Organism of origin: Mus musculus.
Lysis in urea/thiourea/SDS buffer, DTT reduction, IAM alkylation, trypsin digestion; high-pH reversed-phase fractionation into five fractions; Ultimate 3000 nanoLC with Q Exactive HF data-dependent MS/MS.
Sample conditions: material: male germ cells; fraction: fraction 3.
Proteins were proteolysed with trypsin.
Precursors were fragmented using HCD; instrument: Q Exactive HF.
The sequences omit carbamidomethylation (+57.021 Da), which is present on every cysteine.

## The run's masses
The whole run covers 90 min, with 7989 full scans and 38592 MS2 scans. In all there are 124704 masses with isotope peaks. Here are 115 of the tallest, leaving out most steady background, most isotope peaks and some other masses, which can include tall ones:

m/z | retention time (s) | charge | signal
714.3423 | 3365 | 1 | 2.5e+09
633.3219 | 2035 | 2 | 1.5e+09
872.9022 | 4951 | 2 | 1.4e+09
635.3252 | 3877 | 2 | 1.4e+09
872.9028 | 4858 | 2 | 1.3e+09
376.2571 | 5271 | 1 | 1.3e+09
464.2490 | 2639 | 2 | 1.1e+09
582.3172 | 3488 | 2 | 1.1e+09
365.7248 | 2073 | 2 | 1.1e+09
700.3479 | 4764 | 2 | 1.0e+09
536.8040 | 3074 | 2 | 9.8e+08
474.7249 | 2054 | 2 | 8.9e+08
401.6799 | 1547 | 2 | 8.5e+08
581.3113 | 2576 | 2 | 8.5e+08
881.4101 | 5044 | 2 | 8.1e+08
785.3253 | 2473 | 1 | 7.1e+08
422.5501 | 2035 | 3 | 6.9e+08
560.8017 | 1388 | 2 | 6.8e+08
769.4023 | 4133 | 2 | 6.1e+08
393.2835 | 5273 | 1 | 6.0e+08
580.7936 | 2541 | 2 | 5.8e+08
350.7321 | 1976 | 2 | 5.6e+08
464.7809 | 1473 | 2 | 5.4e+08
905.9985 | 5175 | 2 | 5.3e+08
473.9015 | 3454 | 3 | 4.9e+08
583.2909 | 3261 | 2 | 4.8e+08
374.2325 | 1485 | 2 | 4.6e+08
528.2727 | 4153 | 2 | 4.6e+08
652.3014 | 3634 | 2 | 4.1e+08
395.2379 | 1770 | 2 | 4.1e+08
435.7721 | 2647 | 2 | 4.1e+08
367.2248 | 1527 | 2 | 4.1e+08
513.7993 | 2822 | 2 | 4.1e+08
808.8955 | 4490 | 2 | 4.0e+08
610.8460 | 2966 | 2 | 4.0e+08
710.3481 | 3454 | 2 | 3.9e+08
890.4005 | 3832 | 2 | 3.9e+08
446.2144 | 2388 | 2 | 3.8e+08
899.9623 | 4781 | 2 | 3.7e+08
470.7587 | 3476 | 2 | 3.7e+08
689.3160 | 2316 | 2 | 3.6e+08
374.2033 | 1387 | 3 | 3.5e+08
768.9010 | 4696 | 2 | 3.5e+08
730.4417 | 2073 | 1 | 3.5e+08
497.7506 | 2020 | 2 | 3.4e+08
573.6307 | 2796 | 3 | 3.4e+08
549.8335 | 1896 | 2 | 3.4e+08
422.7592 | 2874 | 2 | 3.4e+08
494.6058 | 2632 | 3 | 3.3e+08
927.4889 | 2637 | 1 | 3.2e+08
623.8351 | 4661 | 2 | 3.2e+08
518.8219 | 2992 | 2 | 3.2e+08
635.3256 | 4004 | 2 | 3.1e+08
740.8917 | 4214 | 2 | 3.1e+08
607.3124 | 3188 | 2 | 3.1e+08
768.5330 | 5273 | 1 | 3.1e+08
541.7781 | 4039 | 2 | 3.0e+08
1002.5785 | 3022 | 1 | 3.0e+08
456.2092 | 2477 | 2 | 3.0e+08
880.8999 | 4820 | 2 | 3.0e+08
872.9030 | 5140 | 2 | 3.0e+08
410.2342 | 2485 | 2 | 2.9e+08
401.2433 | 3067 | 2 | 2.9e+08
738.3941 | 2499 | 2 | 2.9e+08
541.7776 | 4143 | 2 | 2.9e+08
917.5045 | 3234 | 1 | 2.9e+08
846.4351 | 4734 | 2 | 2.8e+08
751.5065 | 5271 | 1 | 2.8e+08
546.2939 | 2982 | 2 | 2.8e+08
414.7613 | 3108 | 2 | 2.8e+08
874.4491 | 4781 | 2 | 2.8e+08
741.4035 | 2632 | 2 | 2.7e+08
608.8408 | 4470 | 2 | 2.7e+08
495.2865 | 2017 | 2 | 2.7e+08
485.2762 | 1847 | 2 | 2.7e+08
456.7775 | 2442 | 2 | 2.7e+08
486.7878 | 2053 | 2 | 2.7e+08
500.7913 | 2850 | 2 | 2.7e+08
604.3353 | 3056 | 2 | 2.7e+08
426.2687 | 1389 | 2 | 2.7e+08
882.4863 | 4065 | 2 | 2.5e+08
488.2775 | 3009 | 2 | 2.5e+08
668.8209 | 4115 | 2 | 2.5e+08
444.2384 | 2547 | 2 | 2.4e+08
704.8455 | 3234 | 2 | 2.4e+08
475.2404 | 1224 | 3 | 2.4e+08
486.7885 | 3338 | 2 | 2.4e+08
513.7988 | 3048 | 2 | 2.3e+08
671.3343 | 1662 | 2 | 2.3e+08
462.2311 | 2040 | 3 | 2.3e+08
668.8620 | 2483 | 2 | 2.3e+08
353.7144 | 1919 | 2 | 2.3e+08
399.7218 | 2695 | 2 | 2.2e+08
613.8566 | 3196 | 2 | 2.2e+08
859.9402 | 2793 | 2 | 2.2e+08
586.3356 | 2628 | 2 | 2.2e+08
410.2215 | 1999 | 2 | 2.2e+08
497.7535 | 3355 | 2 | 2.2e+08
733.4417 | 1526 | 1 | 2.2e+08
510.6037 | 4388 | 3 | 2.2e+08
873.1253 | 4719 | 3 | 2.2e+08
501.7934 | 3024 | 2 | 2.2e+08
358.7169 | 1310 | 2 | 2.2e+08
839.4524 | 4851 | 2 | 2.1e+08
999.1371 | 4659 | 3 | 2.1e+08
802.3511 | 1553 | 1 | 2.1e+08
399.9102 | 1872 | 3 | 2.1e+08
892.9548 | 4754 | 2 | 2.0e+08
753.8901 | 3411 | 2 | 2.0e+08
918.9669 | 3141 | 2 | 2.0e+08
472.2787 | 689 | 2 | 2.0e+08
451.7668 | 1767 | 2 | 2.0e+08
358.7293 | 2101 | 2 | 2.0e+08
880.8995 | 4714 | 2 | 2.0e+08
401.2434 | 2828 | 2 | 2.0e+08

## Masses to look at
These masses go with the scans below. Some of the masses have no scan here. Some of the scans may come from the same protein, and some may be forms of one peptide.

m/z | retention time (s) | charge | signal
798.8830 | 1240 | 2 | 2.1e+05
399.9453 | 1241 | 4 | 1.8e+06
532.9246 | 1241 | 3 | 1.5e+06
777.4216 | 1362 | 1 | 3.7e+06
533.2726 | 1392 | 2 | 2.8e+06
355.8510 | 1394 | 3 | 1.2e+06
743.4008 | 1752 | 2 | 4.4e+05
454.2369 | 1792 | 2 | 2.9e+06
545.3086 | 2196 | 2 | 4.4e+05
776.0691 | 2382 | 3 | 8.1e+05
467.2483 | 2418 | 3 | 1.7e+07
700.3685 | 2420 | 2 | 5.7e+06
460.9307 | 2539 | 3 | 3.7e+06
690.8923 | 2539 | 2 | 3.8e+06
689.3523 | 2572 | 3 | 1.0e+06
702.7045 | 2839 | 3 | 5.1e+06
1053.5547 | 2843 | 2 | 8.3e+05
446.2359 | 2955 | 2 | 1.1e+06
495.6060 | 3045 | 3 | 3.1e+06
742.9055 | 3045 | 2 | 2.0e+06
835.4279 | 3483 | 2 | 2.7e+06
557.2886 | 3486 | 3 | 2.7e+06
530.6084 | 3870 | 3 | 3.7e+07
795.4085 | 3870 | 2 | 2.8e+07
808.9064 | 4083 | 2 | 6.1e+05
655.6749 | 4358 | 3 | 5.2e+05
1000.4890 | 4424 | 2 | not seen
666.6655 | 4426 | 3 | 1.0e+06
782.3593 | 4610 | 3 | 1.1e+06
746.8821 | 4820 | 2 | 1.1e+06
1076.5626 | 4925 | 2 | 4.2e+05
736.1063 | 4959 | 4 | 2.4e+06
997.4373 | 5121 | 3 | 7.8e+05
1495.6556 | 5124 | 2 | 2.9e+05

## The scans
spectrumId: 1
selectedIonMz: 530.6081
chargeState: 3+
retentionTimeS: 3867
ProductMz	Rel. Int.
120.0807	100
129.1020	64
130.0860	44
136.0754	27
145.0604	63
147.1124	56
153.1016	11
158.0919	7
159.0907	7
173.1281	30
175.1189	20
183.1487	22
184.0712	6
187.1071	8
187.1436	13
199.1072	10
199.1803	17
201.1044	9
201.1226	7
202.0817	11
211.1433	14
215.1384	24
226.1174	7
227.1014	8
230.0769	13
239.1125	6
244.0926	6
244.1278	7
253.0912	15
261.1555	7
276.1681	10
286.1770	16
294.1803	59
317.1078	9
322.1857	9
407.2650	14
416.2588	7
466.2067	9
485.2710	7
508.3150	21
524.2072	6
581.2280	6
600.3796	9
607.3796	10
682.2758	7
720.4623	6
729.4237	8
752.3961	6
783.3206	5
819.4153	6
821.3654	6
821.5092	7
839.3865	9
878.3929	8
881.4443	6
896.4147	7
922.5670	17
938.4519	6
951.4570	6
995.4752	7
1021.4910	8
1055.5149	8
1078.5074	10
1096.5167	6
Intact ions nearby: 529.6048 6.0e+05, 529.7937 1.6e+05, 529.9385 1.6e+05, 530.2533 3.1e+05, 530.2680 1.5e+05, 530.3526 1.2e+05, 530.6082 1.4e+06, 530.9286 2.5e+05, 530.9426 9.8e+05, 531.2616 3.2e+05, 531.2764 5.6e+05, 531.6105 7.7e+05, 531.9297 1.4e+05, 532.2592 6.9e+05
Candidates: {"SGGDVDHTTLVTLFK": 0.99}
Peak identities: 120.08 [imm F]; 129.10 [y1-H2O]; 130.09 [y1-NH3]; 145.06 [b2]; 147.11 [y1]; 173.13 [internal VT-CO]; 184.07 [b3-H2O]; 187.14 [internal TL-CO]; 201.12 [internal VT]; 202.08 [b3]; 215.14 [internal TL]; 230.08 [internal GGD]; 239.11 [internal HT]; 253.09 [internal DH]; 276.17 [y2-H2O]; 294.18 [y2]; 317.11 [b4]; 407.27 [y3]; 508.32 [y4]; 607.38 [y5]; 720.46 [y6]; 821.51 [y7]

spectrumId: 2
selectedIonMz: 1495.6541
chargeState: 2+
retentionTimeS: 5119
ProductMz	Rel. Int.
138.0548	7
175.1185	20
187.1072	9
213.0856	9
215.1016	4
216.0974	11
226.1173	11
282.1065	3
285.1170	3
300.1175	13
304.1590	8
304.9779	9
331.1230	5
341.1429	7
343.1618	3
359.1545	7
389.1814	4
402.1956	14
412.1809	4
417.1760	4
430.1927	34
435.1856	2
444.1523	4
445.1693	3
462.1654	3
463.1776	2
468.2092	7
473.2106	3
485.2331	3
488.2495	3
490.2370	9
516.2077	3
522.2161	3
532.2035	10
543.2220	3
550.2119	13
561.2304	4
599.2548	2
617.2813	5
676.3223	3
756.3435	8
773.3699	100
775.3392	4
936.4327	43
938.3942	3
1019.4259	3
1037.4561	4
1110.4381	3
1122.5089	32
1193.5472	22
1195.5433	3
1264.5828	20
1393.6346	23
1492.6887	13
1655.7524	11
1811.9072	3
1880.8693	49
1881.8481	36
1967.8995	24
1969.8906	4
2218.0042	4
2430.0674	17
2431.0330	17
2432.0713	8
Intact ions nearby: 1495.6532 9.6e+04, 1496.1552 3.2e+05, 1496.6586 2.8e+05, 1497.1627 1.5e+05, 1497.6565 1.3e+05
Candidates: {"DVSGAMPDSYSPQYVEAAWYPWWER": 0.99}
Peak identities: 175.12 [y1]; 187.11 [a2]; 213.09 [internal PD]; 215.10 [b2]; 216.10 [internal SGA]; 226.12 [internal PQ]; 282.11 [internal PDS-H2O]; 300.12 [internal PDS]; 304.16 [y2]; 341.14 [b4-H2O]; 359.15 [b4]; 389.18 [internal PQY]; 402.20 [a5]; 412.18 [b5-H2O]; 430.19 [b5]; 435.19 [internal SYSP]; 463.18 [internal PDSY]; 473.21 [y3-NH3]; 488.25 [internal PQYV]; 490.24 [y3]; 543.22 [b6-H2O]; 550.21 [internal PDSYS]; 561.23 [b6]; 599.25 [internal PWWE]; 676.32 [y4]; 756.34 [y5-NH3]; 773.37 [y5]; 936.43 [y6]; 1110.44 [b11]; 1122.51 [y7]; 1193.55 [y8]; 1264.58 [y9]; 1393.63 [y10]; 1492.69 [y11]; 1655.75 [y12]; 1880.87 [y14]; 1967.90 [y15]; 2218.00 [y17]; 2430.07 [y19]

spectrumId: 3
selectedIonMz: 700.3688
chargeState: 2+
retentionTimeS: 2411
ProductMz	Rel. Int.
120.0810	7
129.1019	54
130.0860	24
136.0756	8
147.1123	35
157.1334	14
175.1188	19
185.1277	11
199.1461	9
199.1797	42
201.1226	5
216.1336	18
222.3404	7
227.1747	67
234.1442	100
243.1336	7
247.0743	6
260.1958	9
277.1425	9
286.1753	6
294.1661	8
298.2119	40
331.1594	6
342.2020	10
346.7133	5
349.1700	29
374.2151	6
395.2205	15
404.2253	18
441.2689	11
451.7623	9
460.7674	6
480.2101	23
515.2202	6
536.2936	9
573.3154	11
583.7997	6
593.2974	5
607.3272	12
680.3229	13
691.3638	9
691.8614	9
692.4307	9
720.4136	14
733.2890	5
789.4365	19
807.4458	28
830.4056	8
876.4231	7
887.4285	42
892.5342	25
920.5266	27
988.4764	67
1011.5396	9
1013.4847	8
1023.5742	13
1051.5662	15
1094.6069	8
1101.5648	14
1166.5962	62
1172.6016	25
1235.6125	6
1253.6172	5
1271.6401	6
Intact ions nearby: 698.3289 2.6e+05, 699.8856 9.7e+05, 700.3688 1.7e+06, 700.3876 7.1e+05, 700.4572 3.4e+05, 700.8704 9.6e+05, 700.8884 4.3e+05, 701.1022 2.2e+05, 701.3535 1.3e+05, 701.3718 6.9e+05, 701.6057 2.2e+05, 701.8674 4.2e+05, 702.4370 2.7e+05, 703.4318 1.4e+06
Candidates: {"HRLEAISIMDSK": 0.99}
Peak identities: 129.10 [y1-H2O]; 130.09 [y1-NH3]; 147.11 [y1]; 157.13 [internal AI-CO]; 185.13 [internal AI]; 201.12 [internal IS]; 216.13 [y2-H2O]; 234.14 [y2]; 243.13 [internal LE]; 247.07 [internal MD]; 277.14 [b2-NH3]; 294.17 [b2]; 331.16 [y3-H2O]; 349.17 [y3]; 395.22 [b7-H2O 2+]; 404.23 [b7 2+]; 451.76 [b8-H2O 2+]; 460.77 [b8 2+]; 480.21 [y4]; 536.29 [b4]; 583.80 [b10 2+]; 593.30 [y5]; 607.33 [b5]; 680.32 [y6]; 691.36 [precursor-H2O 2+]; 691.86 [precursor-NH3 2+]; 720.41 [b6]; 789.44 [b7-H2O]; 807.45 [b7]; 892.53 [a8]; 920.53 [b8]; 1023.57 [a9]; 1051.57 [b9]; 1166.60 [b10]; 1235.61 [b11-H2O]; 1253.62 [b11]
Further peaks fit a co-eluting peptide: LLAITGEQAQQAR (2+), giving 175.12 [y1]; 227.17 [b2]; 298.21 [b3]; 374.22 [y3]; 830.41 [y7]; 887.43 [y8]; 988.48 [y9]; 1101.56 [y10]; 1172.60 [y11]

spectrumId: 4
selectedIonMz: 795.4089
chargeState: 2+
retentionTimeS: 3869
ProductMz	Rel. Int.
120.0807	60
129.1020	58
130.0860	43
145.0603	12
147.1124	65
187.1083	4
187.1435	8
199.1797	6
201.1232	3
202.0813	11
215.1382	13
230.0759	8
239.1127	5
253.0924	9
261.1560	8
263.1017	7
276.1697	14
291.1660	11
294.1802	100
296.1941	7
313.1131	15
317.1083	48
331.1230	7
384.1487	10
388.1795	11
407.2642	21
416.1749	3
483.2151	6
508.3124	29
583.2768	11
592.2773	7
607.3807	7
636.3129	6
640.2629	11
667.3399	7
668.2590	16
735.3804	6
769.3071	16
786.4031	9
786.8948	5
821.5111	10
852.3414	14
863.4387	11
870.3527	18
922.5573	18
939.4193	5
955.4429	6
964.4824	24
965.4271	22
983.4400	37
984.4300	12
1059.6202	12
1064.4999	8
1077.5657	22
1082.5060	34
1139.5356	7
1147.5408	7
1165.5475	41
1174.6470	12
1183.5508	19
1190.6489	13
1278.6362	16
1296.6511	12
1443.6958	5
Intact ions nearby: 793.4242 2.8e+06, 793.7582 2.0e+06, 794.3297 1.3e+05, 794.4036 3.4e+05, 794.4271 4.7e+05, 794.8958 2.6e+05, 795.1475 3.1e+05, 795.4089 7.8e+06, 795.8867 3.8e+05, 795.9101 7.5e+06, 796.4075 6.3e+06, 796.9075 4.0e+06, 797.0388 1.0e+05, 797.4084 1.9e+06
The same neutral mass as scan 1, at another charge and at about the same time. Shared peaks include that scan's b3, b4, y1, y2, y3, y4, y5 and y7.
Candidates: {"SGGDVDHTTLVTLFK": 0.99}
Peak identities: 120.08 [imm F]; 129.10 [y1-H2O]; 130.09 [y1-NH3]; 145.06 [b2]; 147.11 [y1]; 187.14 [internal TL-CO]; 201.12 [internal VT]; 202.08 [b3]; 215.14 [internal TL]; 239.11 [internal HT]; 253.09 [internal DH]; 276.17 [y2-H2O]; 294.18 [y2]; 317.11 [b4]; 388.18 [a5]; 407.26 [y3]; 416.17 [b5]; 483.22 [b10-H2O 2+]; 508.31 [y4]; 583.28 [b12-H2O 2+]; 592.28 [b12 2+]; 607.38 [y5]; 640.26 [a7]; 668.26 [b7]; 769.31 [b8]; 786.40 [precursor-H2O 2+]; 786.89 [precursor-NH3 2+]; 821.51 [y7]; 852.34 [b9-H2O]; 870.35 [b9]; 922.56 [y8]; 955.44 [a10]; 965.43 [b10-H2O]; 983.44 [b10]; 1059.62 [y9]; 1064.50 [b11-H2O]; 1082.51 [b11]; 1165.55 [b12-H2O]; 1174.65 [y10]; 1183.55 [b12]; 1278.64 [b13-H2O]; 1296.65 [b13]; 1443.70 [b14]
Further peaks fit a co-eluting peptide: DNTALLTQVQTTMR (2+), giving 230.08 [b2]; 331.12 [b3]; 636.31 [y5]; 735.38 [y6]; 863.44 [y7]; 964.48 [y8]; 1077.57 [y9]; 1190.65 [y10]

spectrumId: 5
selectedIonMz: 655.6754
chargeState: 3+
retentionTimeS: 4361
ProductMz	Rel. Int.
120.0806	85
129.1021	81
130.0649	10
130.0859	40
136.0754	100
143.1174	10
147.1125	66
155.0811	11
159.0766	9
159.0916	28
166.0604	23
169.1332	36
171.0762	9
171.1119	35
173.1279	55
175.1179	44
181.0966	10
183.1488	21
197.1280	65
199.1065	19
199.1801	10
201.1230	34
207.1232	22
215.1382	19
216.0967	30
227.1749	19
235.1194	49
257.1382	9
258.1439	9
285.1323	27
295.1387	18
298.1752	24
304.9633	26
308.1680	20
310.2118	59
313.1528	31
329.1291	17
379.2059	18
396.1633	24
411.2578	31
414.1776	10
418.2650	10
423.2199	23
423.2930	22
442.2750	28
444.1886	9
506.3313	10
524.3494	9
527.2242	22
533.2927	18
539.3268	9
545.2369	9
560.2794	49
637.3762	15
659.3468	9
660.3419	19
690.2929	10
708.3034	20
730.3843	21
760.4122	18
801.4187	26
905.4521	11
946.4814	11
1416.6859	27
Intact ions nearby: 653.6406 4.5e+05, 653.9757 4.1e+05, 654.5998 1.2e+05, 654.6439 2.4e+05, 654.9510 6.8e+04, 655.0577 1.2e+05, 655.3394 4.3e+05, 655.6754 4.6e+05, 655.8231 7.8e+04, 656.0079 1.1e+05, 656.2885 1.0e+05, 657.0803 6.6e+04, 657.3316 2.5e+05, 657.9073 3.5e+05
Candidates: {"ISLPHPMEIGENLDGTLK via the M+1 peak": 0.99}
Peak identities: 129.10 [y1-H2O]; 130.09 [y1-NH3]; 147.11 [y1]; 173.13 [a2]; 201.12 [b2]; 258.14 [y5-H2O 2+]; 298.18 [internal SLP]; 411.26 [b4]; 418.27 [y4]; 533.29 [y5]; 760.41 [y7]; 905.45 [b8]; 946.48 [y9]; 1416.69 [y13]

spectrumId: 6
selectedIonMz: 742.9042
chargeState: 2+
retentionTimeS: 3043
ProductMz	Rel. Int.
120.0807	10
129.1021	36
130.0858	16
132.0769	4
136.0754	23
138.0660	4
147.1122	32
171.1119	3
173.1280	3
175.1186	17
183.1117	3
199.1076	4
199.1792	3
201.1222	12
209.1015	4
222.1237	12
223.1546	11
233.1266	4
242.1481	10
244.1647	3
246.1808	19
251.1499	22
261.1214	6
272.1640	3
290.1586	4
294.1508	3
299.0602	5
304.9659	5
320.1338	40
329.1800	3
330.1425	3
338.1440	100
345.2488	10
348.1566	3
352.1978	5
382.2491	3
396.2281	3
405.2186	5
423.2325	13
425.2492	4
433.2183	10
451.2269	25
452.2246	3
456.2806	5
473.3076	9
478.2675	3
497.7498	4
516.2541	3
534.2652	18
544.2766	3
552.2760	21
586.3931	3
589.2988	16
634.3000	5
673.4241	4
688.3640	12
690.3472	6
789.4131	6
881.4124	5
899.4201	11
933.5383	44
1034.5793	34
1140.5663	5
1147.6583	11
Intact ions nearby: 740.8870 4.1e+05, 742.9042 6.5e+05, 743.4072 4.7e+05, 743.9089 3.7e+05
Candidates: {"EAHLTPYSLQVVK": 0.99}
Peak identities: 129.10 [y1-H2O]; 130.09 [y1-NH3]; 136.08 [imm Y]; 147.11 [y1]; 171.11 [internal TP-CO]; 173.13 [internal SL-CO]; 183.11 [internal SL-H2O]; 199.11 [internal TP]; 201.12 [internal SL]; 209.10 [internal AH]; 223.15 [internal HL-CO]; 233.13 [internal PY-CO]; 242.15 [internal LQ]; 246.18 [y2]; 251.15 [internal HL]; 261.12 [internal PY]; 320.13 [b3-H2O]; 329.18 [internal SLQ]; 330.14 [internal PYS-H2O]; 338.14 [b3]; 345.25 [y3]; 348.16 [internal PYS]; 352.20 [internal HLT]; 423.23 [a4]; 433.22 [b4-H2O]; 451.23 [b4]; 456.28 [y4-NH3]; 473.31 [y4]; 497.75 [b9-H2O 2+]; 534.27 [b5-H2O]; 552.28 [b5]; 586.39 [y5]; 589.30 [internal PYSLQ]; 673.42 [y6]; 688.36 [internal PYSLQV]; 881.41 [b8-H2O]; 899.42 [b8]; 933.54 [y8]; 1034.58 [y9]; 1140.57 [b10]; 1147.66 [y10]

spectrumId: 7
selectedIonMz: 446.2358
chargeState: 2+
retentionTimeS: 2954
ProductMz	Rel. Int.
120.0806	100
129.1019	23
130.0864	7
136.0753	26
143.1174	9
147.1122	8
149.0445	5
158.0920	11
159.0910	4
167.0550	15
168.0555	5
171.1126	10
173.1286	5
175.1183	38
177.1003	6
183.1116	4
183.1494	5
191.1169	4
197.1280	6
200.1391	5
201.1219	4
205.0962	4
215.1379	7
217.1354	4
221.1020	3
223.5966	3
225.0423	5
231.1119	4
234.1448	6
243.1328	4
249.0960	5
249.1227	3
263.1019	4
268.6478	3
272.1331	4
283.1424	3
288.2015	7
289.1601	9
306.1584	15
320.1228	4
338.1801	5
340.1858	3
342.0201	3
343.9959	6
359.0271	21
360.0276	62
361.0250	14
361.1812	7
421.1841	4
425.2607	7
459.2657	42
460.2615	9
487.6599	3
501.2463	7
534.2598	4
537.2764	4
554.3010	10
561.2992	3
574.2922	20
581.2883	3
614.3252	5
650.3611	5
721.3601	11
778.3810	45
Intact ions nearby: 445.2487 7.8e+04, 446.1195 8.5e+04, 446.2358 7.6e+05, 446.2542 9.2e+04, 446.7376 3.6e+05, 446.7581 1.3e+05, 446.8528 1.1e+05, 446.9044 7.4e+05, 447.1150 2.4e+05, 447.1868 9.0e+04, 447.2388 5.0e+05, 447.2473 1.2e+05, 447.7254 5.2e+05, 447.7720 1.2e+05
Candidates: {"IGFDGLGGR": 0.99}
Peak identities: 120.08 [imm F]; 143.12 [a2]; 158.09 [y1-NH3]; 171.11 [b2]; 175.12 [y1]; 177.10 [internal GF-CO]; 205.10 [internal GF]; 263.10 [internal FD]; 272.13 [y3-NH3]; 289.16 [y3]; 320.12 [internal GFD]; 361.18 [y7 2+]; 459.27 [y5]; 574.29 [y6]; 721.36 [y7]; 778.38 [y8]

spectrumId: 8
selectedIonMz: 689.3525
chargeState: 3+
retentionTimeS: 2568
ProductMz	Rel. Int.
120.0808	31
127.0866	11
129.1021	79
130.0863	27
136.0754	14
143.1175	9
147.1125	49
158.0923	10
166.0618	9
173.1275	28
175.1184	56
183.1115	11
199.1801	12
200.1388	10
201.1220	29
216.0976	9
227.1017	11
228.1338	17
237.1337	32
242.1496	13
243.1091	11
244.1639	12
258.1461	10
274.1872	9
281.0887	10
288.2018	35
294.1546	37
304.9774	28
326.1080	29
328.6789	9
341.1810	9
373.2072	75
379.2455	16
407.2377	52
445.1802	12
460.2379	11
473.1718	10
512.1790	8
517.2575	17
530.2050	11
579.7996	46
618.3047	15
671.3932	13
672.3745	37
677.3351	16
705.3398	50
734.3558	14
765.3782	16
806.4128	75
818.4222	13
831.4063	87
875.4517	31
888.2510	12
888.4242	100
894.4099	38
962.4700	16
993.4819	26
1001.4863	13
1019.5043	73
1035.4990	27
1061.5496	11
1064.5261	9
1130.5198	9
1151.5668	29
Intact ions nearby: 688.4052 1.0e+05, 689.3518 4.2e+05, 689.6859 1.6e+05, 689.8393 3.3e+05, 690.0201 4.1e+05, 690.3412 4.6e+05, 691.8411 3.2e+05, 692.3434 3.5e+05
Candidates: {"VHGLPSTNLQGSGLSTGSPEK": 0.99}
Peak identities: 129.10 [y1-H2O]; 130.09 [y1-NH3]; 147.11 [y1]; 237.13 [b2]; 258.15 [y2-H2O]; 294.15 [b3]; 373.21 [y3]; 379.25 [a4]; 407.24 [b4]; 460.24 [y4]; 517.26 [y5]; 618.30 [y6]; 705.34 [y7]; 806.41 [b8]; 818.42 [y8]; 875.45 [y9]; 962.47 [y10]; 1001.49 [y11-H2O]; 1019.50 [y11]; 1130.52 [y12-NH3]

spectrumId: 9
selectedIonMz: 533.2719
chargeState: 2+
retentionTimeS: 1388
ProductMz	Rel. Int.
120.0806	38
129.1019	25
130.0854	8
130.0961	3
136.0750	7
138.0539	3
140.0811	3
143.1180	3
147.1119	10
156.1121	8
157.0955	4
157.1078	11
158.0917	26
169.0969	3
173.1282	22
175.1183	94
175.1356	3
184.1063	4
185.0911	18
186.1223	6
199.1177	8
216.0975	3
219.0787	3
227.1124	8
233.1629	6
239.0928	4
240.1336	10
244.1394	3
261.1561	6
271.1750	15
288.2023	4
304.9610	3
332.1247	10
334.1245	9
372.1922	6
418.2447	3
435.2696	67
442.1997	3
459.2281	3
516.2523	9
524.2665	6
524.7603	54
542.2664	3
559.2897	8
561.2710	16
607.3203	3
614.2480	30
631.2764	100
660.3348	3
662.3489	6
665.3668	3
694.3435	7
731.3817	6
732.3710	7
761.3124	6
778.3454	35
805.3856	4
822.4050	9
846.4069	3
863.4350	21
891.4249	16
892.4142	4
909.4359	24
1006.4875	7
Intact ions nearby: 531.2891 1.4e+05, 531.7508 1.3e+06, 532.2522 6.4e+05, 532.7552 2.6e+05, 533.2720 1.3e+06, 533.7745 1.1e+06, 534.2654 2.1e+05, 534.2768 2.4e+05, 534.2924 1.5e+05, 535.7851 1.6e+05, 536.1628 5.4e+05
Candidates: {"RSQSGDFLR": 0.99}
Peak identities: 120.08 [imm F]; 157.11 [y1-H2O]; 158.09 [y1-NH3]; 175.12 [y1]; 216.10 [internal SQ]; 227.11 [b2-NH3]; 233.16 [internal FL-CO]; 244.14 [b2]; 261.16 [internal FL]; 271.18 [y2-NH3]; 288.20 [y2]; 372.19 [b3]; 418.24 [y3-NH3]; 435.27 [y3]; 442.20 [b4-NH3]; 459.23 [b4]; 516.25 [b5]; 524.27 [precursor-H2O 2+]; 524.76 [precursor-NH3 2+]; 607.32 [y5]; 614.25 [b6-NH3]; 631.28 [b6]; 694.34 [y6]; 761.31 [b7-NH3]; 778.35 [b7]; 805.39 [y7-NH3]; 822.41 [y7]; 863.44 [a8]; 891.42 [b8]; 892.41 [y8-NH3]; 909.44 [y8]

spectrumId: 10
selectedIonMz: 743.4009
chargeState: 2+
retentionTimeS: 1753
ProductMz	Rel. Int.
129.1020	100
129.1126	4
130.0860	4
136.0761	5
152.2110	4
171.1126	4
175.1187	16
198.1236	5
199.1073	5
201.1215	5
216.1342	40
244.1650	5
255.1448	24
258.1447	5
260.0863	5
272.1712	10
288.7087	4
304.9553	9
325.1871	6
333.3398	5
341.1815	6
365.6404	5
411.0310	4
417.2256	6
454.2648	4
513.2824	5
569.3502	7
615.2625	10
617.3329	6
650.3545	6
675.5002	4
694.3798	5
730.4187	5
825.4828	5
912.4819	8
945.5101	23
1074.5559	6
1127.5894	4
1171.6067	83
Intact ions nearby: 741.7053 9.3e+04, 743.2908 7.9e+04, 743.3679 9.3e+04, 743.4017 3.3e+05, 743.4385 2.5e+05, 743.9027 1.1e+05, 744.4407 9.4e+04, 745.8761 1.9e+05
Candidates: {"VSKPESQLSLGGQR": 0.99}
Peak identities: 129.11 [imm R]; 175.12 [y1]; 258.14 [internal SLG]; 513.28 [y5-NH3]; 617.33 [y6]; 650.35 [y12 2+]; 730.42 [y7]; 945.51 [y9]; 1074.56 [y10]; 1171.61 [y11]

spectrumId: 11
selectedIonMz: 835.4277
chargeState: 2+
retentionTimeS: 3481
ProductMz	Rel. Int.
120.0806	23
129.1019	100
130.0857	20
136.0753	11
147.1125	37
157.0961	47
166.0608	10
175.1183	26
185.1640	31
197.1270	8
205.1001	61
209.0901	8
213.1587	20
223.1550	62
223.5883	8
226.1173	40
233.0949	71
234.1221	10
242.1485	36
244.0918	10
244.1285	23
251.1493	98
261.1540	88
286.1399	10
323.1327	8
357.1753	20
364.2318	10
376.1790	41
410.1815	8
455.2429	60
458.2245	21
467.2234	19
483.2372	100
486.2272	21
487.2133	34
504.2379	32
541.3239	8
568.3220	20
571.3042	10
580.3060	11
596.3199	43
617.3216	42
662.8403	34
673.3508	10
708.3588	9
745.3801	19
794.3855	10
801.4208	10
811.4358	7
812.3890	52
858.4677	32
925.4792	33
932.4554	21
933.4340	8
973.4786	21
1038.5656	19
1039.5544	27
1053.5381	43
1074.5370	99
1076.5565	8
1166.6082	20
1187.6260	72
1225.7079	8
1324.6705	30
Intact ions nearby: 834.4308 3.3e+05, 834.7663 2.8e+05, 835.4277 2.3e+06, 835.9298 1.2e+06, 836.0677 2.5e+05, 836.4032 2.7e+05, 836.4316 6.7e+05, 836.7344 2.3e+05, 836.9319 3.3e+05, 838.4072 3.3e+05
Candidates: {"TMLHLTDIQLQDNK": 0.99}
Peak identities: 129.10 [y1-H2O]; 130.09 [y1-NH3]; 147.11 [y1]; 205.10 [a2]; 223.16 [internal LH-CO]; 233.09 [b2]; 242.15 [internal IQ]; 244.09 [internal QD]; 244.13 [y2-NH3]; 251.15 [internal LH]; 261.15 [y2]; 357.18 [internal DIQ]; 364.23 [internal LHL]; 376.18 [y3]; 455.24 [a4]; 458.22 [internal TDIQ]; 467.22 [internal HLTD]; 483.24 [b4]; 486.23 [y4-H2O]; 487.21 [y4-NH3]; 504.24 [y4]; 568.32 [a5]; 596.32 [b5]; 617.32 [y5]; 662.84 [y11 2+]; 745.38 [y6]; 794.39 [b7-H2O]; 812.39 [b7]; 858.47 [y7]; 925.48 [b8]; 973.48 [y8]; 1053.54 [b9]; 1074.54 [y9]; 1166.61 [b10]; 1187.63 [y10]; 1324.67 [y11]

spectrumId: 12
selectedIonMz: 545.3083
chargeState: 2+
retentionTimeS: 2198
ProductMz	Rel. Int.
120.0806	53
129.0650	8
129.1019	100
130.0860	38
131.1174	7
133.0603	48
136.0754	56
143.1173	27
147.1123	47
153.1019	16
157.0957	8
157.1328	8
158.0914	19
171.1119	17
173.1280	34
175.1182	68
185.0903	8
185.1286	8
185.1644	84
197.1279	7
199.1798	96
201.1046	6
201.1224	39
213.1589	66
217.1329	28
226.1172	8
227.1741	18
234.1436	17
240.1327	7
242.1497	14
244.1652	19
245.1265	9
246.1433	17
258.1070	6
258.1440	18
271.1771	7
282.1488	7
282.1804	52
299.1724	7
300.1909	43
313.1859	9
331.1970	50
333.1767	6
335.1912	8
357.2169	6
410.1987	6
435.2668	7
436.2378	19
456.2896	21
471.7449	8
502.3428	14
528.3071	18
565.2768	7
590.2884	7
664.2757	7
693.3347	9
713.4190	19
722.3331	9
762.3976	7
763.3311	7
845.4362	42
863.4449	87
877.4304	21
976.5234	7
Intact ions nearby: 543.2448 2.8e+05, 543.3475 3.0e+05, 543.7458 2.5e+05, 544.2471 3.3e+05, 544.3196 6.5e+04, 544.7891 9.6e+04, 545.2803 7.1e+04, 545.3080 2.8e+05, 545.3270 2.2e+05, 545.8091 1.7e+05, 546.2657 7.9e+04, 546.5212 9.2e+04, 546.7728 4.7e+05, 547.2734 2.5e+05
Candidates: {"LIGLQETSTK": 0.99}
Peak identities: 129.10 [y1-H2O]; 130.09 [y1-NH3]; 147.11 [y1]; 199.18 [a2]; 227.17 [b2]; 299.17 [internal GLQ]; 335.19 [y3]; 436.24 [y4]; 565.28 [y5]; 693.33 [y6]; 845.44 [y8-H2O]; 863.44 [y8]; 976.52 [y9]

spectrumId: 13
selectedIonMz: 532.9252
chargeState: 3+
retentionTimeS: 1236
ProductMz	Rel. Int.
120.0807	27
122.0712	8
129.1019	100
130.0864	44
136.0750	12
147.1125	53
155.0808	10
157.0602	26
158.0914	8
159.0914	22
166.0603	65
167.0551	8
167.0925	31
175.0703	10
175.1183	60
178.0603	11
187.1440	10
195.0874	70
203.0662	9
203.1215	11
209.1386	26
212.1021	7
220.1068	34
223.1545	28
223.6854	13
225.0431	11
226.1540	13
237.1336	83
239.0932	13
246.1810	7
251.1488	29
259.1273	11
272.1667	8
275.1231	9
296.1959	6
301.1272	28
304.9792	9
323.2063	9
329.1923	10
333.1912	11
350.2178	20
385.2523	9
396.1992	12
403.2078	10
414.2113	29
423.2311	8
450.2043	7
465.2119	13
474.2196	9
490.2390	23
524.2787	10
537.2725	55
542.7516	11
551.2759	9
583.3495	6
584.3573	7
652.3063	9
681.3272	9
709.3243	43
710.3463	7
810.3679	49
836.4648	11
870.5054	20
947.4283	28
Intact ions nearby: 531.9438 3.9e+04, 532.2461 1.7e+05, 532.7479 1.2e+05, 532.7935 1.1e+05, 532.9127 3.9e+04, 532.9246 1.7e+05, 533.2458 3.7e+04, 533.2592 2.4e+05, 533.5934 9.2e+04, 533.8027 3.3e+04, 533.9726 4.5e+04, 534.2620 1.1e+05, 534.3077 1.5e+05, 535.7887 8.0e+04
Candidates: {"VHIYHHTGN[+0.9840]NTFR": 0.95}
Peak identities: 120.08 [imm F]; 136.08 [imm Y]; 158.09 [y1-NH3]; 175.12 [y1]; 209.14 [a2]; 237.13 [b2]; 350.22 [b3]; 414.21 [internal HIY]; 423.23 [y3]; 465.21 [y8-H2O 2+]; 474.22 [y8 2+]; 537.27 [y4]; 542.75 [y9 2+]; 652.31 [y5]; 709.32 [y6]; 810.37 [y7]; 947.43 [y8]

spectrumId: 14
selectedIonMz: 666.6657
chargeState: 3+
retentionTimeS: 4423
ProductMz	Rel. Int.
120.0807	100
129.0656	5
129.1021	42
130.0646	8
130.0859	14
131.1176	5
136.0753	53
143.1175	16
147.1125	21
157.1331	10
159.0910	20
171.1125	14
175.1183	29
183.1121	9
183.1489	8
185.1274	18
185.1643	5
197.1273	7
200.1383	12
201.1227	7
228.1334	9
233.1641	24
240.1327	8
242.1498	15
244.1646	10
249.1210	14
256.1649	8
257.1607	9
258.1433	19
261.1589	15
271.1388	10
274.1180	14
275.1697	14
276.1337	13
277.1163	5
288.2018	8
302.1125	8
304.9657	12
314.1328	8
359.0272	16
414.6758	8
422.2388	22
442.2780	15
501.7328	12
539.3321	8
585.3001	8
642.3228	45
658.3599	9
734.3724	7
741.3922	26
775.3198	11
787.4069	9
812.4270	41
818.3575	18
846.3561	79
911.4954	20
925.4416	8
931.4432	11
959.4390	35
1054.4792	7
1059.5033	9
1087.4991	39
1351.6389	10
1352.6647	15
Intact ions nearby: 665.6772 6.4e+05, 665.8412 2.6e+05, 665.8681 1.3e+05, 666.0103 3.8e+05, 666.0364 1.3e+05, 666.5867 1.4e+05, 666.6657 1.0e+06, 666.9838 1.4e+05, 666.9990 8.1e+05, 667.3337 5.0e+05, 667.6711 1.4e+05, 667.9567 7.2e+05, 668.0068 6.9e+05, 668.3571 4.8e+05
Candidates: {"TDDRTEGALQVAVGYFQK": 0.99}
Peak identities: 120.08 [imm F]; 129.07 [internal GA]; 129.10 [y1-H2O]; 130.09 [y1-NH3]; 136.08 [imm Y]; 143.12 [internal VA-CO]; 147.11 [y1]; 157.13 [internal AL-CO]; 171.11 [internal VA]; 185.13 [internal AL]; 200.14 [internal QV-CO]; 228.13 [internal QV]; 242.15 [internal LQ]; 257.16 [y2-H2O]; 258.14 [y2-NH3]; 275.17 [y2]; 276.13 [internal FQ]; 414.68 [b8-H2O 2+]; 422.24 [y3]; 585.30 [y4]; 642.32 [y5]; 741.39 [y6]; 775.32 [b7]; 812.43 [y7]; 818.36 [a8]; 846.36 [b8]; 911.50 [y8]; 931.44 [a9]; 959.44 [b9]; 1059.50 [a10]; 1087.50 [b10]

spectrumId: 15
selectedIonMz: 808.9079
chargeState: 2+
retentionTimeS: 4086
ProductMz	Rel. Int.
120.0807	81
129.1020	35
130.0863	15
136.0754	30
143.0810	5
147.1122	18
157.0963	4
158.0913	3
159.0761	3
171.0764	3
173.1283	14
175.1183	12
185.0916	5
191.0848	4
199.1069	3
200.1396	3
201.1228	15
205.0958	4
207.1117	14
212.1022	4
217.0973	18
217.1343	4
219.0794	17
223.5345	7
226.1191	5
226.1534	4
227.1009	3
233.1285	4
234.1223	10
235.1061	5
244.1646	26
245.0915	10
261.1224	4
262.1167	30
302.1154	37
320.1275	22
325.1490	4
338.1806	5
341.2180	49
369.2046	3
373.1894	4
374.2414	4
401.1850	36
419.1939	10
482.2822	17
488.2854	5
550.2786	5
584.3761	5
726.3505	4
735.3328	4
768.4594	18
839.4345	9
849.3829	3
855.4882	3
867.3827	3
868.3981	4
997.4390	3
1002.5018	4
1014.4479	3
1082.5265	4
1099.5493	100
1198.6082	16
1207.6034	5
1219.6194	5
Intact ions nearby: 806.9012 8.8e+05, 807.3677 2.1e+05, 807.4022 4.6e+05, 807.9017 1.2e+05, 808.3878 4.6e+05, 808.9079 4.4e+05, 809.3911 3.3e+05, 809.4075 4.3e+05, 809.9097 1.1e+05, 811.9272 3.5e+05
Candidates: {"SMTVVPYLEDLHGR": 0.99}
Peak identities: 136.08 [imm Y]; 158.09 [y1-NH3]; 173.13 [internal TV-CO]; 175.12 [y1]; 191.08 [a2]; 201.12 [internal TV]; 219.08 [b2]; 233.13 [internal PY-CO]; 261.12 [internal PY]; 302.12 [b3-H2O]; 320.13 [b3]; 401.19 [b4-H2O]; 419.19 [b4]; 482.28 [y4]; 550.28 [y9 2+]; 726.35 [y6]; 839.43 [y7]; 1002.50 [y8]; 1082.53 [y9-NH3]; 1099.55 [y9]; 1198.61 [y10]

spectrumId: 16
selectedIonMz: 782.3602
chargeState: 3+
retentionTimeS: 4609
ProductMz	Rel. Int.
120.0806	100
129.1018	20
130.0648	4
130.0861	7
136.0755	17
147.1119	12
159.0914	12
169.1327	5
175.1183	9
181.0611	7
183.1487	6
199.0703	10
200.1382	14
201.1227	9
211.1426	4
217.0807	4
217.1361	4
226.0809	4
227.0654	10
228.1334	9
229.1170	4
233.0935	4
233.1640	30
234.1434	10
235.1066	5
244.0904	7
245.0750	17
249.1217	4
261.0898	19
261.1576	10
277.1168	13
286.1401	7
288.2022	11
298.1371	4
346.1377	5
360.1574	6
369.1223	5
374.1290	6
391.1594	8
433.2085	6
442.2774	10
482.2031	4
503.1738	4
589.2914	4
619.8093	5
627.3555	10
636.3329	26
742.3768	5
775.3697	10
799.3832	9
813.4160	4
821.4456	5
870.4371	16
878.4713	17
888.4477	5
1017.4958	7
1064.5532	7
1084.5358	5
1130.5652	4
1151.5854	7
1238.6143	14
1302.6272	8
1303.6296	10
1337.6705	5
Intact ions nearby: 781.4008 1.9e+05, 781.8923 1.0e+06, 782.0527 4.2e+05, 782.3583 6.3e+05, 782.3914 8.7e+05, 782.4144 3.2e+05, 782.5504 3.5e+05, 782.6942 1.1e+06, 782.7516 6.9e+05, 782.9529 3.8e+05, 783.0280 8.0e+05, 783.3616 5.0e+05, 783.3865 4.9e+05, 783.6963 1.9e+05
Candidates: {"EDFENIMEVSSWGGKPSAFSK": 0.99}
Peak identities: 120.08 [imm F]; 129.10 [y1-H2O]; 130.09 [y1-NH3]; 147.11 [y1]; 159.09 [imm W]; 200.14 [internal NI-CO]; 201.12 [internal EV-CO]; 217.08 [a2]; 226.08 [internal EN-H2O]; 227.07 [b2-H2O]; 228.13 [internal NI]; 229.12 [internal EV]; 233.09 [internal ME-CO]; 234.14 [y2]; 235.11 [internal FS]; 244.09 [internal EN]; 245.08 [b2]; 249.12 [internal FE-CO]; 261.09 [internal ME]; 277.12 [internal FE]; 360.16 [internal MEV]; 374.13 [b3-H2O]; 391.16 [internal FEN]; 503.17 [b4-H2O]; 619.81 [y12 2+]; 636.33 [y6]; 799.38 [y15 2+]; 821.45 [y8]; 878.47 [y9]; 1064.55 [y10]; 1151.59 [y11]; 1238.61 [y12]; 1337.67 [y13]

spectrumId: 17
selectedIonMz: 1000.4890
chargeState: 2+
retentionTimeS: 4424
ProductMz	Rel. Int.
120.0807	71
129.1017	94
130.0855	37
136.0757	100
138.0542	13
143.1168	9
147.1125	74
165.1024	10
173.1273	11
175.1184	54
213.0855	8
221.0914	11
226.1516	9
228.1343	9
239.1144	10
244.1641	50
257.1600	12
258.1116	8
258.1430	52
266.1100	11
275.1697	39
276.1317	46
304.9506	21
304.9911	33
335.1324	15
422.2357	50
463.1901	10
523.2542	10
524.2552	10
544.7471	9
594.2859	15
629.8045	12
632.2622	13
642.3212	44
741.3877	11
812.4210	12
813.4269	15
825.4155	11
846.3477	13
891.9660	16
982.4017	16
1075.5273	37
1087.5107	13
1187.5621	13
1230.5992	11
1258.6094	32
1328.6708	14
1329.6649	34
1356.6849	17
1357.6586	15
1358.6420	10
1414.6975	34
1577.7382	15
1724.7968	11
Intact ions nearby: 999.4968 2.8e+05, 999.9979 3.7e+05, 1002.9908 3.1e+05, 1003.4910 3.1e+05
Candidates: {"TDDRTEGALQ[+0.9840]VAVGYFQK via the M+1 peak": 0.90}
Peak identities: 120.08 [imm F]; 129.10 [y1-H2O]; 130.09 [y1-NH3]; 136.08 [imm Y]; 147.11 [y1]; 221.09 [internal GY]; 228.13 [internal AVG]; 257.16 [y2-H2O]; 258.14 [y2-NH3]; 275.17 [y2]; 276.13 [internal FQ]; 422.24 [y3]; 544.75 [b10 2+]; 594.29 [b11 2+]; 629.80 [b12 2+]; 642.32 [y5]; 741.39 [y6]; 812.42 [y7]; 813.43 [y7 isotope]; 846.35 [b8]; 891.97 [y16 2+]; 1187.56 [b11]; 1230.60 [a12]; 1258.61 [b12]; 1329.66 [a13]; 1357.66 [b13]; 1414.70 [b14]; 1577.74 [b15]; 1724.80 [b16]

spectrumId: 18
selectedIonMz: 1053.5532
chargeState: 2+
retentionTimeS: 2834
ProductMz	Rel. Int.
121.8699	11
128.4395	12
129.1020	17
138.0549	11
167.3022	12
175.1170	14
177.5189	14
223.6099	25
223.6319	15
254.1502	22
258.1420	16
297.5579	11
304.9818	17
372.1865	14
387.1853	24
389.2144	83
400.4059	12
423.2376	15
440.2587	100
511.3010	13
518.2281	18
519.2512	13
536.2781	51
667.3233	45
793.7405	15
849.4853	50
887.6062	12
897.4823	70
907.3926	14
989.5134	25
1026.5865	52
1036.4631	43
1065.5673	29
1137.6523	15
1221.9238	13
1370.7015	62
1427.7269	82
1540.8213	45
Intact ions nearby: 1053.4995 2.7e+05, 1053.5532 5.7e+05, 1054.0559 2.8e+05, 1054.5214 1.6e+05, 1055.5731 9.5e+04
Candidates: {"GAPSPGVLGPHASEPQLAPPAR": 0.90}
Peak identities: 175.12 [y1]; 254.15 [internal PGV]; 423.24 [y4-NH3]; 440.26 [y4]; 511.30 [y5]; 849.49 [y8]; 897.48 [y18 2+]; 989.51 [y20 2+]; 1065.57 [y10]; 1370.70 [y13]; 1427.73 [y14]; 1540.82 [y15]

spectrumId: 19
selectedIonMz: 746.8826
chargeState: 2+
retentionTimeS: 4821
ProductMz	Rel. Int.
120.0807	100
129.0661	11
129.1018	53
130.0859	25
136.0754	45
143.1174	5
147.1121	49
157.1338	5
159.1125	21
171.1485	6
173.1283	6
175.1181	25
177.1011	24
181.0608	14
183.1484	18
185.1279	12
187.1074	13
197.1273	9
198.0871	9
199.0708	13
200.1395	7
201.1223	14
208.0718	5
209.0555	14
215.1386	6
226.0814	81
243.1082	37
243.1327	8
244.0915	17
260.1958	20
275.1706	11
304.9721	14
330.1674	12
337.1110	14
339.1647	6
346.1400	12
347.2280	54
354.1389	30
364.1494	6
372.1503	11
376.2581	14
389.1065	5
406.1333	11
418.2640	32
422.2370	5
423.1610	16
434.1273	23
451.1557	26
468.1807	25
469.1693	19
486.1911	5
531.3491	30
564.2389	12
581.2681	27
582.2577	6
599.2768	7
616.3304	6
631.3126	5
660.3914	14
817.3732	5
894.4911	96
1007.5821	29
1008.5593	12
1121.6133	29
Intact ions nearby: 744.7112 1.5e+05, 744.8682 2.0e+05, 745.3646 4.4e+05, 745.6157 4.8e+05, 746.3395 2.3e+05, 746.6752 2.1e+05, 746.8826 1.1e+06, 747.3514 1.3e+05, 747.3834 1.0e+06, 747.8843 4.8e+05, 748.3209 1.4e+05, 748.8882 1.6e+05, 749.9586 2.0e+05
Candidates: {"ENQNLFSELASLK": 0.99}
Peak identities: 120.08 [imm F]; 129.10 [y1-H2O]; 130.09 [y1-NH3]; 147.11 [y1]; 157.13 [internal LA-CO]; 173.13 [internal SL-CO]; 185.13 [internal LA]; 201.12 [internal SL]; 215.14 [internal EL-CO]; 226.08 [b2-H2O]; 243.11 [internal NQ]; 243.13 [internal EL]; 244.09 [b2]; 260.20 [y2]; 330.17 [internal SEL]; 346.14 [internal FSE-H2O]; 347.23 [y3]; 354.14 [b3-H2O]; 364.15 [internal FSE]; 372.15 [b3]; 418.26 [y4]; 468.18 [b4-H2O]; 469.17 [b4-NH3]; 486.19 [b4]; 531.35 [y5]; 581.27 [b5-H2O]; 599.28 [b5]; 616.33 [y11-H2O 2+]; 660.39 [y6]; 894.49 [y8]; 1007.58 [y9]; 1121.61 [y10]

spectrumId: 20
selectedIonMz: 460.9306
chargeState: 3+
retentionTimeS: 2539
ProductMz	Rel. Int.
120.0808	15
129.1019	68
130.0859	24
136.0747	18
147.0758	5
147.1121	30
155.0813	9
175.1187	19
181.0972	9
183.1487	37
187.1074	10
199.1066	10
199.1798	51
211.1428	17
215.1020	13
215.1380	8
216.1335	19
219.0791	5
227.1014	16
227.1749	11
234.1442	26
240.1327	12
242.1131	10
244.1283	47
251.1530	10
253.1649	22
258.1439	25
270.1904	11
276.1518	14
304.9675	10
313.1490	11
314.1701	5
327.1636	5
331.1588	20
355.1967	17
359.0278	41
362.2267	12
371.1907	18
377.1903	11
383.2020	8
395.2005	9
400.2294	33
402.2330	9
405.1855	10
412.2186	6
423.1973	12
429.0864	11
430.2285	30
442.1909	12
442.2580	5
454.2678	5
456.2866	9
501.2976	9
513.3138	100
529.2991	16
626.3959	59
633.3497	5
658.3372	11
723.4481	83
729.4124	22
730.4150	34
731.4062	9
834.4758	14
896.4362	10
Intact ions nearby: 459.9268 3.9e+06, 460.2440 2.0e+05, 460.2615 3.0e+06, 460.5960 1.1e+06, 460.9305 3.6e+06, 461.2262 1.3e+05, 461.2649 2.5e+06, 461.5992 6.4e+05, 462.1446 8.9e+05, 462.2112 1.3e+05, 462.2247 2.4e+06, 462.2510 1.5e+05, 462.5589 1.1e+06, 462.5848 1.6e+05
Candidates: {"SKDVVEPLLRPQ": 0.99}
Peak identities: 147.08 [y1]; 199.11 [b2-NH3]; 216.13 [b2]; 227.10 [y2-NH3]; 244.13 [y2]; 313.15 [b3-H2O]; 314.17 [internal DVV]; 331.16 [b3]; 362.23 [y6 2+]; 383.20 [y3-NH3]; 400.23 [y3]; 402.23 [a4]; 412.22 [b4-H2O]; 430.23 [b4]; 501.30 [a5]; 513.31 [y4]; 529.30 [b5]; 626.40 [y5]; 658.34 [b6]; 723.45 [y6]; 834.48 [y7-H2O]

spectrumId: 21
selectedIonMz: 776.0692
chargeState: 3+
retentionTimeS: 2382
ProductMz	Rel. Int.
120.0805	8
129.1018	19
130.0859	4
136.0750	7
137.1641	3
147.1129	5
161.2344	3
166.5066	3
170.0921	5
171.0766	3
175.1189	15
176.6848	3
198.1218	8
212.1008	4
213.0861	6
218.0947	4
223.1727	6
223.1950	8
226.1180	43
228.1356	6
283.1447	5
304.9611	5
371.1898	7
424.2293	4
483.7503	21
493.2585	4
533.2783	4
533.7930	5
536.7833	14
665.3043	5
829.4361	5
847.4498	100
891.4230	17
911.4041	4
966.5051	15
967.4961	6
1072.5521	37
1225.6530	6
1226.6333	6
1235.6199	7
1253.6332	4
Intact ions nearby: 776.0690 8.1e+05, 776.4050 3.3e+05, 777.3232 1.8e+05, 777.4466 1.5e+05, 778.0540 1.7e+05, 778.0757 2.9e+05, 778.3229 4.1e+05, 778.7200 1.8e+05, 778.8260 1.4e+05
Candidates: {"DKRPLSGPDVSTPQPGSLTSGTK via the M+1 peak": 0.90}
Peak identities: 129.10 [y1-H2O]; 130.09 [y1-NH3]; 147.11 [y1]; 213.09 [internal PD]; 226.12 [b2-H2O]; 424.23 [y9 2+]; 483.75 [b9 2+]; 493.26 [y5]; 533.28 [b10 2+]; 536.78 [y11 2+]; 829.44 [y9-H2O]; 847.45 [y9]; 966.51 [b9]; 967.50 [b19 2+]; 1072.55 [y11]; 1225.65 [a12]; 1235.62 [b12-H2O]; 1253.63 [b12]

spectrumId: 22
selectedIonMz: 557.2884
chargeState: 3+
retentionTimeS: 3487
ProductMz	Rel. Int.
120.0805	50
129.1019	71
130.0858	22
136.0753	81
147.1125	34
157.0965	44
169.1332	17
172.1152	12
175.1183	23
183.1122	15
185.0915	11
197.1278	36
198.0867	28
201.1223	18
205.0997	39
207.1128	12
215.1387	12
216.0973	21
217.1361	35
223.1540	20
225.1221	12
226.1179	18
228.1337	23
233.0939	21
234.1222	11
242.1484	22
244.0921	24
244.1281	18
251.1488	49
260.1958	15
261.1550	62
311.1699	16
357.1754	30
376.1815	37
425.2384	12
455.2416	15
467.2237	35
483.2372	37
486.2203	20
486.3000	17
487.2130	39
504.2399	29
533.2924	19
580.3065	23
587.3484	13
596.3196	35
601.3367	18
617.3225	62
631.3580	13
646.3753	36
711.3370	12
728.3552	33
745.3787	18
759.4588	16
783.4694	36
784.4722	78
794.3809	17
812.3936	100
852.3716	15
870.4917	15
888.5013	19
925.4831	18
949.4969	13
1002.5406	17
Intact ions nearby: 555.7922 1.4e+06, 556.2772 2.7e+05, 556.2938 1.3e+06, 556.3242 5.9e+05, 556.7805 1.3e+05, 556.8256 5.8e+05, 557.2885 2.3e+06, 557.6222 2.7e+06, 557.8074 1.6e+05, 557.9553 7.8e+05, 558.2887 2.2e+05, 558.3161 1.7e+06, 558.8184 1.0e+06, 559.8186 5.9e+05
The same neutral mass as scan 11, in a different charge state and at about the same time. The peaks in common include that scan's b7, b8, y1, y2, y3, y4, y5 and y6.
Candidates: {"TMLHLTDIQLQDNK": 0.99}
Peak identities: 129.10 [y1-H2O]; 130.09 [y1-NH3]; 147.11 [y1]; 205.10 [a2]; 233.09 [b2]; 244.13 [y2-NH3]; 261.16 [y2]; 357.18 [internal DIQ]; 376.18 [y3]; 455.24 [a4]; 467.22 [internal HLTD]; 483.24 [b4]; 487.21 [y4-NH3]; 504.24 [y4]; 596.32 [b5]; 617.32 [y5]; 728.36 [y6-NH3]; 745.38 [y6]; 794.38 [b7-H2O]; 812.39 [b7]; 925.48 [b8]

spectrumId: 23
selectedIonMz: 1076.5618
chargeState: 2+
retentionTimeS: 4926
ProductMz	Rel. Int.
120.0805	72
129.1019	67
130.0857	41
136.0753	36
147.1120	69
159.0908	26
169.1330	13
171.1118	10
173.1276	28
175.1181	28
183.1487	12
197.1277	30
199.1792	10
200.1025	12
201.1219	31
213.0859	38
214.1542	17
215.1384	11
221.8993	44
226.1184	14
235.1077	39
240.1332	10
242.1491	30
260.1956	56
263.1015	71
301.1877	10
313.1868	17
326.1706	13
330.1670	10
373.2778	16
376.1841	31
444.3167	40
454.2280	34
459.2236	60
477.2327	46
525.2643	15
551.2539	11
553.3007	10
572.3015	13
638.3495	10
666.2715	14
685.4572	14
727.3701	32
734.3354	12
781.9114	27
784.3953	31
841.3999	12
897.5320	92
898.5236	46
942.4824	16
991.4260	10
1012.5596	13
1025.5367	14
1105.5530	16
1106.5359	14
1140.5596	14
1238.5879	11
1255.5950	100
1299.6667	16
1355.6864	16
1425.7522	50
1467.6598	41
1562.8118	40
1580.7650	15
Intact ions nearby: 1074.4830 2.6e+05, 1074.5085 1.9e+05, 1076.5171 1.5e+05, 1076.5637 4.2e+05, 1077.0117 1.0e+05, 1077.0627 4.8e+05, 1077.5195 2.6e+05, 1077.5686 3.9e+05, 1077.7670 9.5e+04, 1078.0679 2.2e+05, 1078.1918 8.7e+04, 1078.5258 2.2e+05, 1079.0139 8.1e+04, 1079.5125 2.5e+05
Candidates: {"DFLTLHGLQDDPDLQALLK": 0.99}
Peak identities: 120.08 [imm F]; 129.10 [y1-H2O]; 130.09 [y1-NH3]; 147.11 [y1]; 171.11 [internal GL]; 197.13 [internal LT-H2O]; 200.10 [internal QA]; 213.09 [internal DP]; 214.15 [internal LQ-CO]; 215.14 [internal LT]; 235.11 [a2]; 242.15 [internal LQ]; 260.20 [y2]; 263.10 [b2]; 313.19 [internal LQA]; 326.17 [internal PDL]; 373.28 [y3]; 376.18 [b3]; 444.32 [y4]; 454.23 [internal PDLQ]; 459.22 [b4-H2O]; 477.23 [b4]; 525.26 [internal PDLQA]; 572.30 [b5-H2O]; 638.35 [internal PDLQAL]; 685.46 [y6]; 727.37 [b6]; 734.34 [b13 2+]; 781.91 [y14 2+]; 784.40 [b7]; 897.53 [y8]; 1012.56 [y9]; 1025.54 [b9]; 1140.56 [b10]; 1255.60 [b11]; 1425.75 [y13]; 1467.66 [b13]; 1562.81 [y14]; 1580.77 [b14]

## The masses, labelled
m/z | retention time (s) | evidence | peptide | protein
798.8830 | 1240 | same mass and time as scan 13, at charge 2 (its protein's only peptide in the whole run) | VHIYHHTGN[+0.9840]NTFR | Enah (rests on one peptide)
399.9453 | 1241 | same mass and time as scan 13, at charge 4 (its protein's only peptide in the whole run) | VHIYHHTGN[+0.9840]NTFR | Enah (rests on one peptide)
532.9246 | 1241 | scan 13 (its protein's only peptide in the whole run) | VHIYHHTGN[+0.9840]NTFR | Enah (rests on one peptide)
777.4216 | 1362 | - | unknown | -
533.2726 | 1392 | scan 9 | RSQSGDFLR | Fkbp9
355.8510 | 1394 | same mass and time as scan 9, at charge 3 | RSQSGDFLR | Fkbp9
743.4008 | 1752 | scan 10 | VSKPESQLSLGGQR | Traip
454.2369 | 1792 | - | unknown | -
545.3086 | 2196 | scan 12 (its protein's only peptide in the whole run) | LIGLQETSTK | Rev3l (rests on one peptide)
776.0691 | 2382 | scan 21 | DKRPLSGPDVSTPQPGSLTSGTK via the M+1 peak | Pak4
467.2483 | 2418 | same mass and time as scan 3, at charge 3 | HRLEAISIMDSK | Vars1
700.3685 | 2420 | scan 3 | HRLEAISIMDSK | Vars1
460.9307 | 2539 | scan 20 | SKDVVEPLLRPQ | Vars1
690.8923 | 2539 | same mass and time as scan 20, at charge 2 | SKDVVEPLLRPQ | Vars1
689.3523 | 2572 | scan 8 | VHGLPSTNLQGSGLSTGSPEK | Cntrob
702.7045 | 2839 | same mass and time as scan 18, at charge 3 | GAPSPGVLGPHASEPQLAPPAR | Pak4
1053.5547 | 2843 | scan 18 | GAPSPGVLGPHASEPQLAPPAR | Pak4
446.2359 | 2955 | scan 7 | IGFDGLGGR | Traip
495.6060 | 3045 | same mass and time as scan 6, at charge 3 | EAHLTPYSLQVVK | Rfc1
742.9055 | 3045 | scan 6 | EAHLTPYSLQVVK | Rfc1
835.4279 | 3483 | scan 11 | TMLHLTDIQLQDNK | Sacm1l
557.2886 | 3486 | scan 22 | TMLHLTDIQLQDNK | Sacm1l
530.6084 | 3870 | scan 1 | SGGDVDHTTLVTLFK | Casp2
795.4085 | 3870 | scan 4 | SGGDVDHTTLVTLFK | Casp2
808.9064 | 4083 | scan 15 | SMTVVPYLEDLHGR | Stk11
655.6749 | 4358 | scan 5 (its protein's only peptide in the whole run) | ISLPHPMEIGENLDGTLK via the M+1 peak | Rev3l (rests on one peptide)
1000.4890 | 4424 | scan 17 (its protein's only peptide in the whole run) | TDDRTEGALQ[+0.9840]VAVGYFQK via the M+1 peak | Cenpi (rests on one peptide)
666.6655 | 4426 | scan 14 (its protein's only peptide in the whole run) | TDDRTEGALQVAVGYFQK | Cenpi (rests on one peptide)
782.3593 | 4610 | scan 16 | EDFENIMEVSSWGGKPSAFSK | Rfc1
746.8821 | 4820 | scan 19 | ENQNLFSELASLK | Cep162
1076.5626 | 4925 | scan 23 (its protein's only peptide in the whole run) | DFLTLHGLQDDPDLQALLK | Plcd1 (rests on one peptide)
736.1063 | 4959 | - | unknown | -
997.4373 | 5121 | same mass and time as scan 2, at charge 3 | DVSGAMPDSYSPQYVEAAWYPWWER | Vars1
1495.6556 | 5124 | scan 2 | DVSGAMPDSYSPQYVEAAWYPWWER | Vars1

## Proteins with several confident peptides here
- Scans 2, 3 and 20: 3 peptides of Valine--tRNA ligase (Vars1, Q9Z1Q9). These scans cover residues 290-314, 606-617 and 665-676 of its 1263 residues.
- Scans 5 and 12: 2 peptides of DNA polymerase zeta catalytic subunit (Rev3l, Q61493). These scans cover residues 836-845 and 942-959 of its 3122 residues.
- Scans 6 and 16: 2 peptides of Replication factor C subunit 1 (Rfc1, P35601). These scans cover residues 1017-1037 and 1053-1065 of its 1131 residues.
- Scans 7 and 10: 2 peptides of E3 ubiquitin-protein ligase TRAIP (Traip, Q8VIG6). These scans cover residues 360-373 and 416-424 of its 470 residues.
- Scans 18 and 21: 2 peptides of Serine/threonine-protein kinase PAK 4 (Pak4, Q8BTW9). These scans cover residues 176-198 and 254-275 of its 593 residues.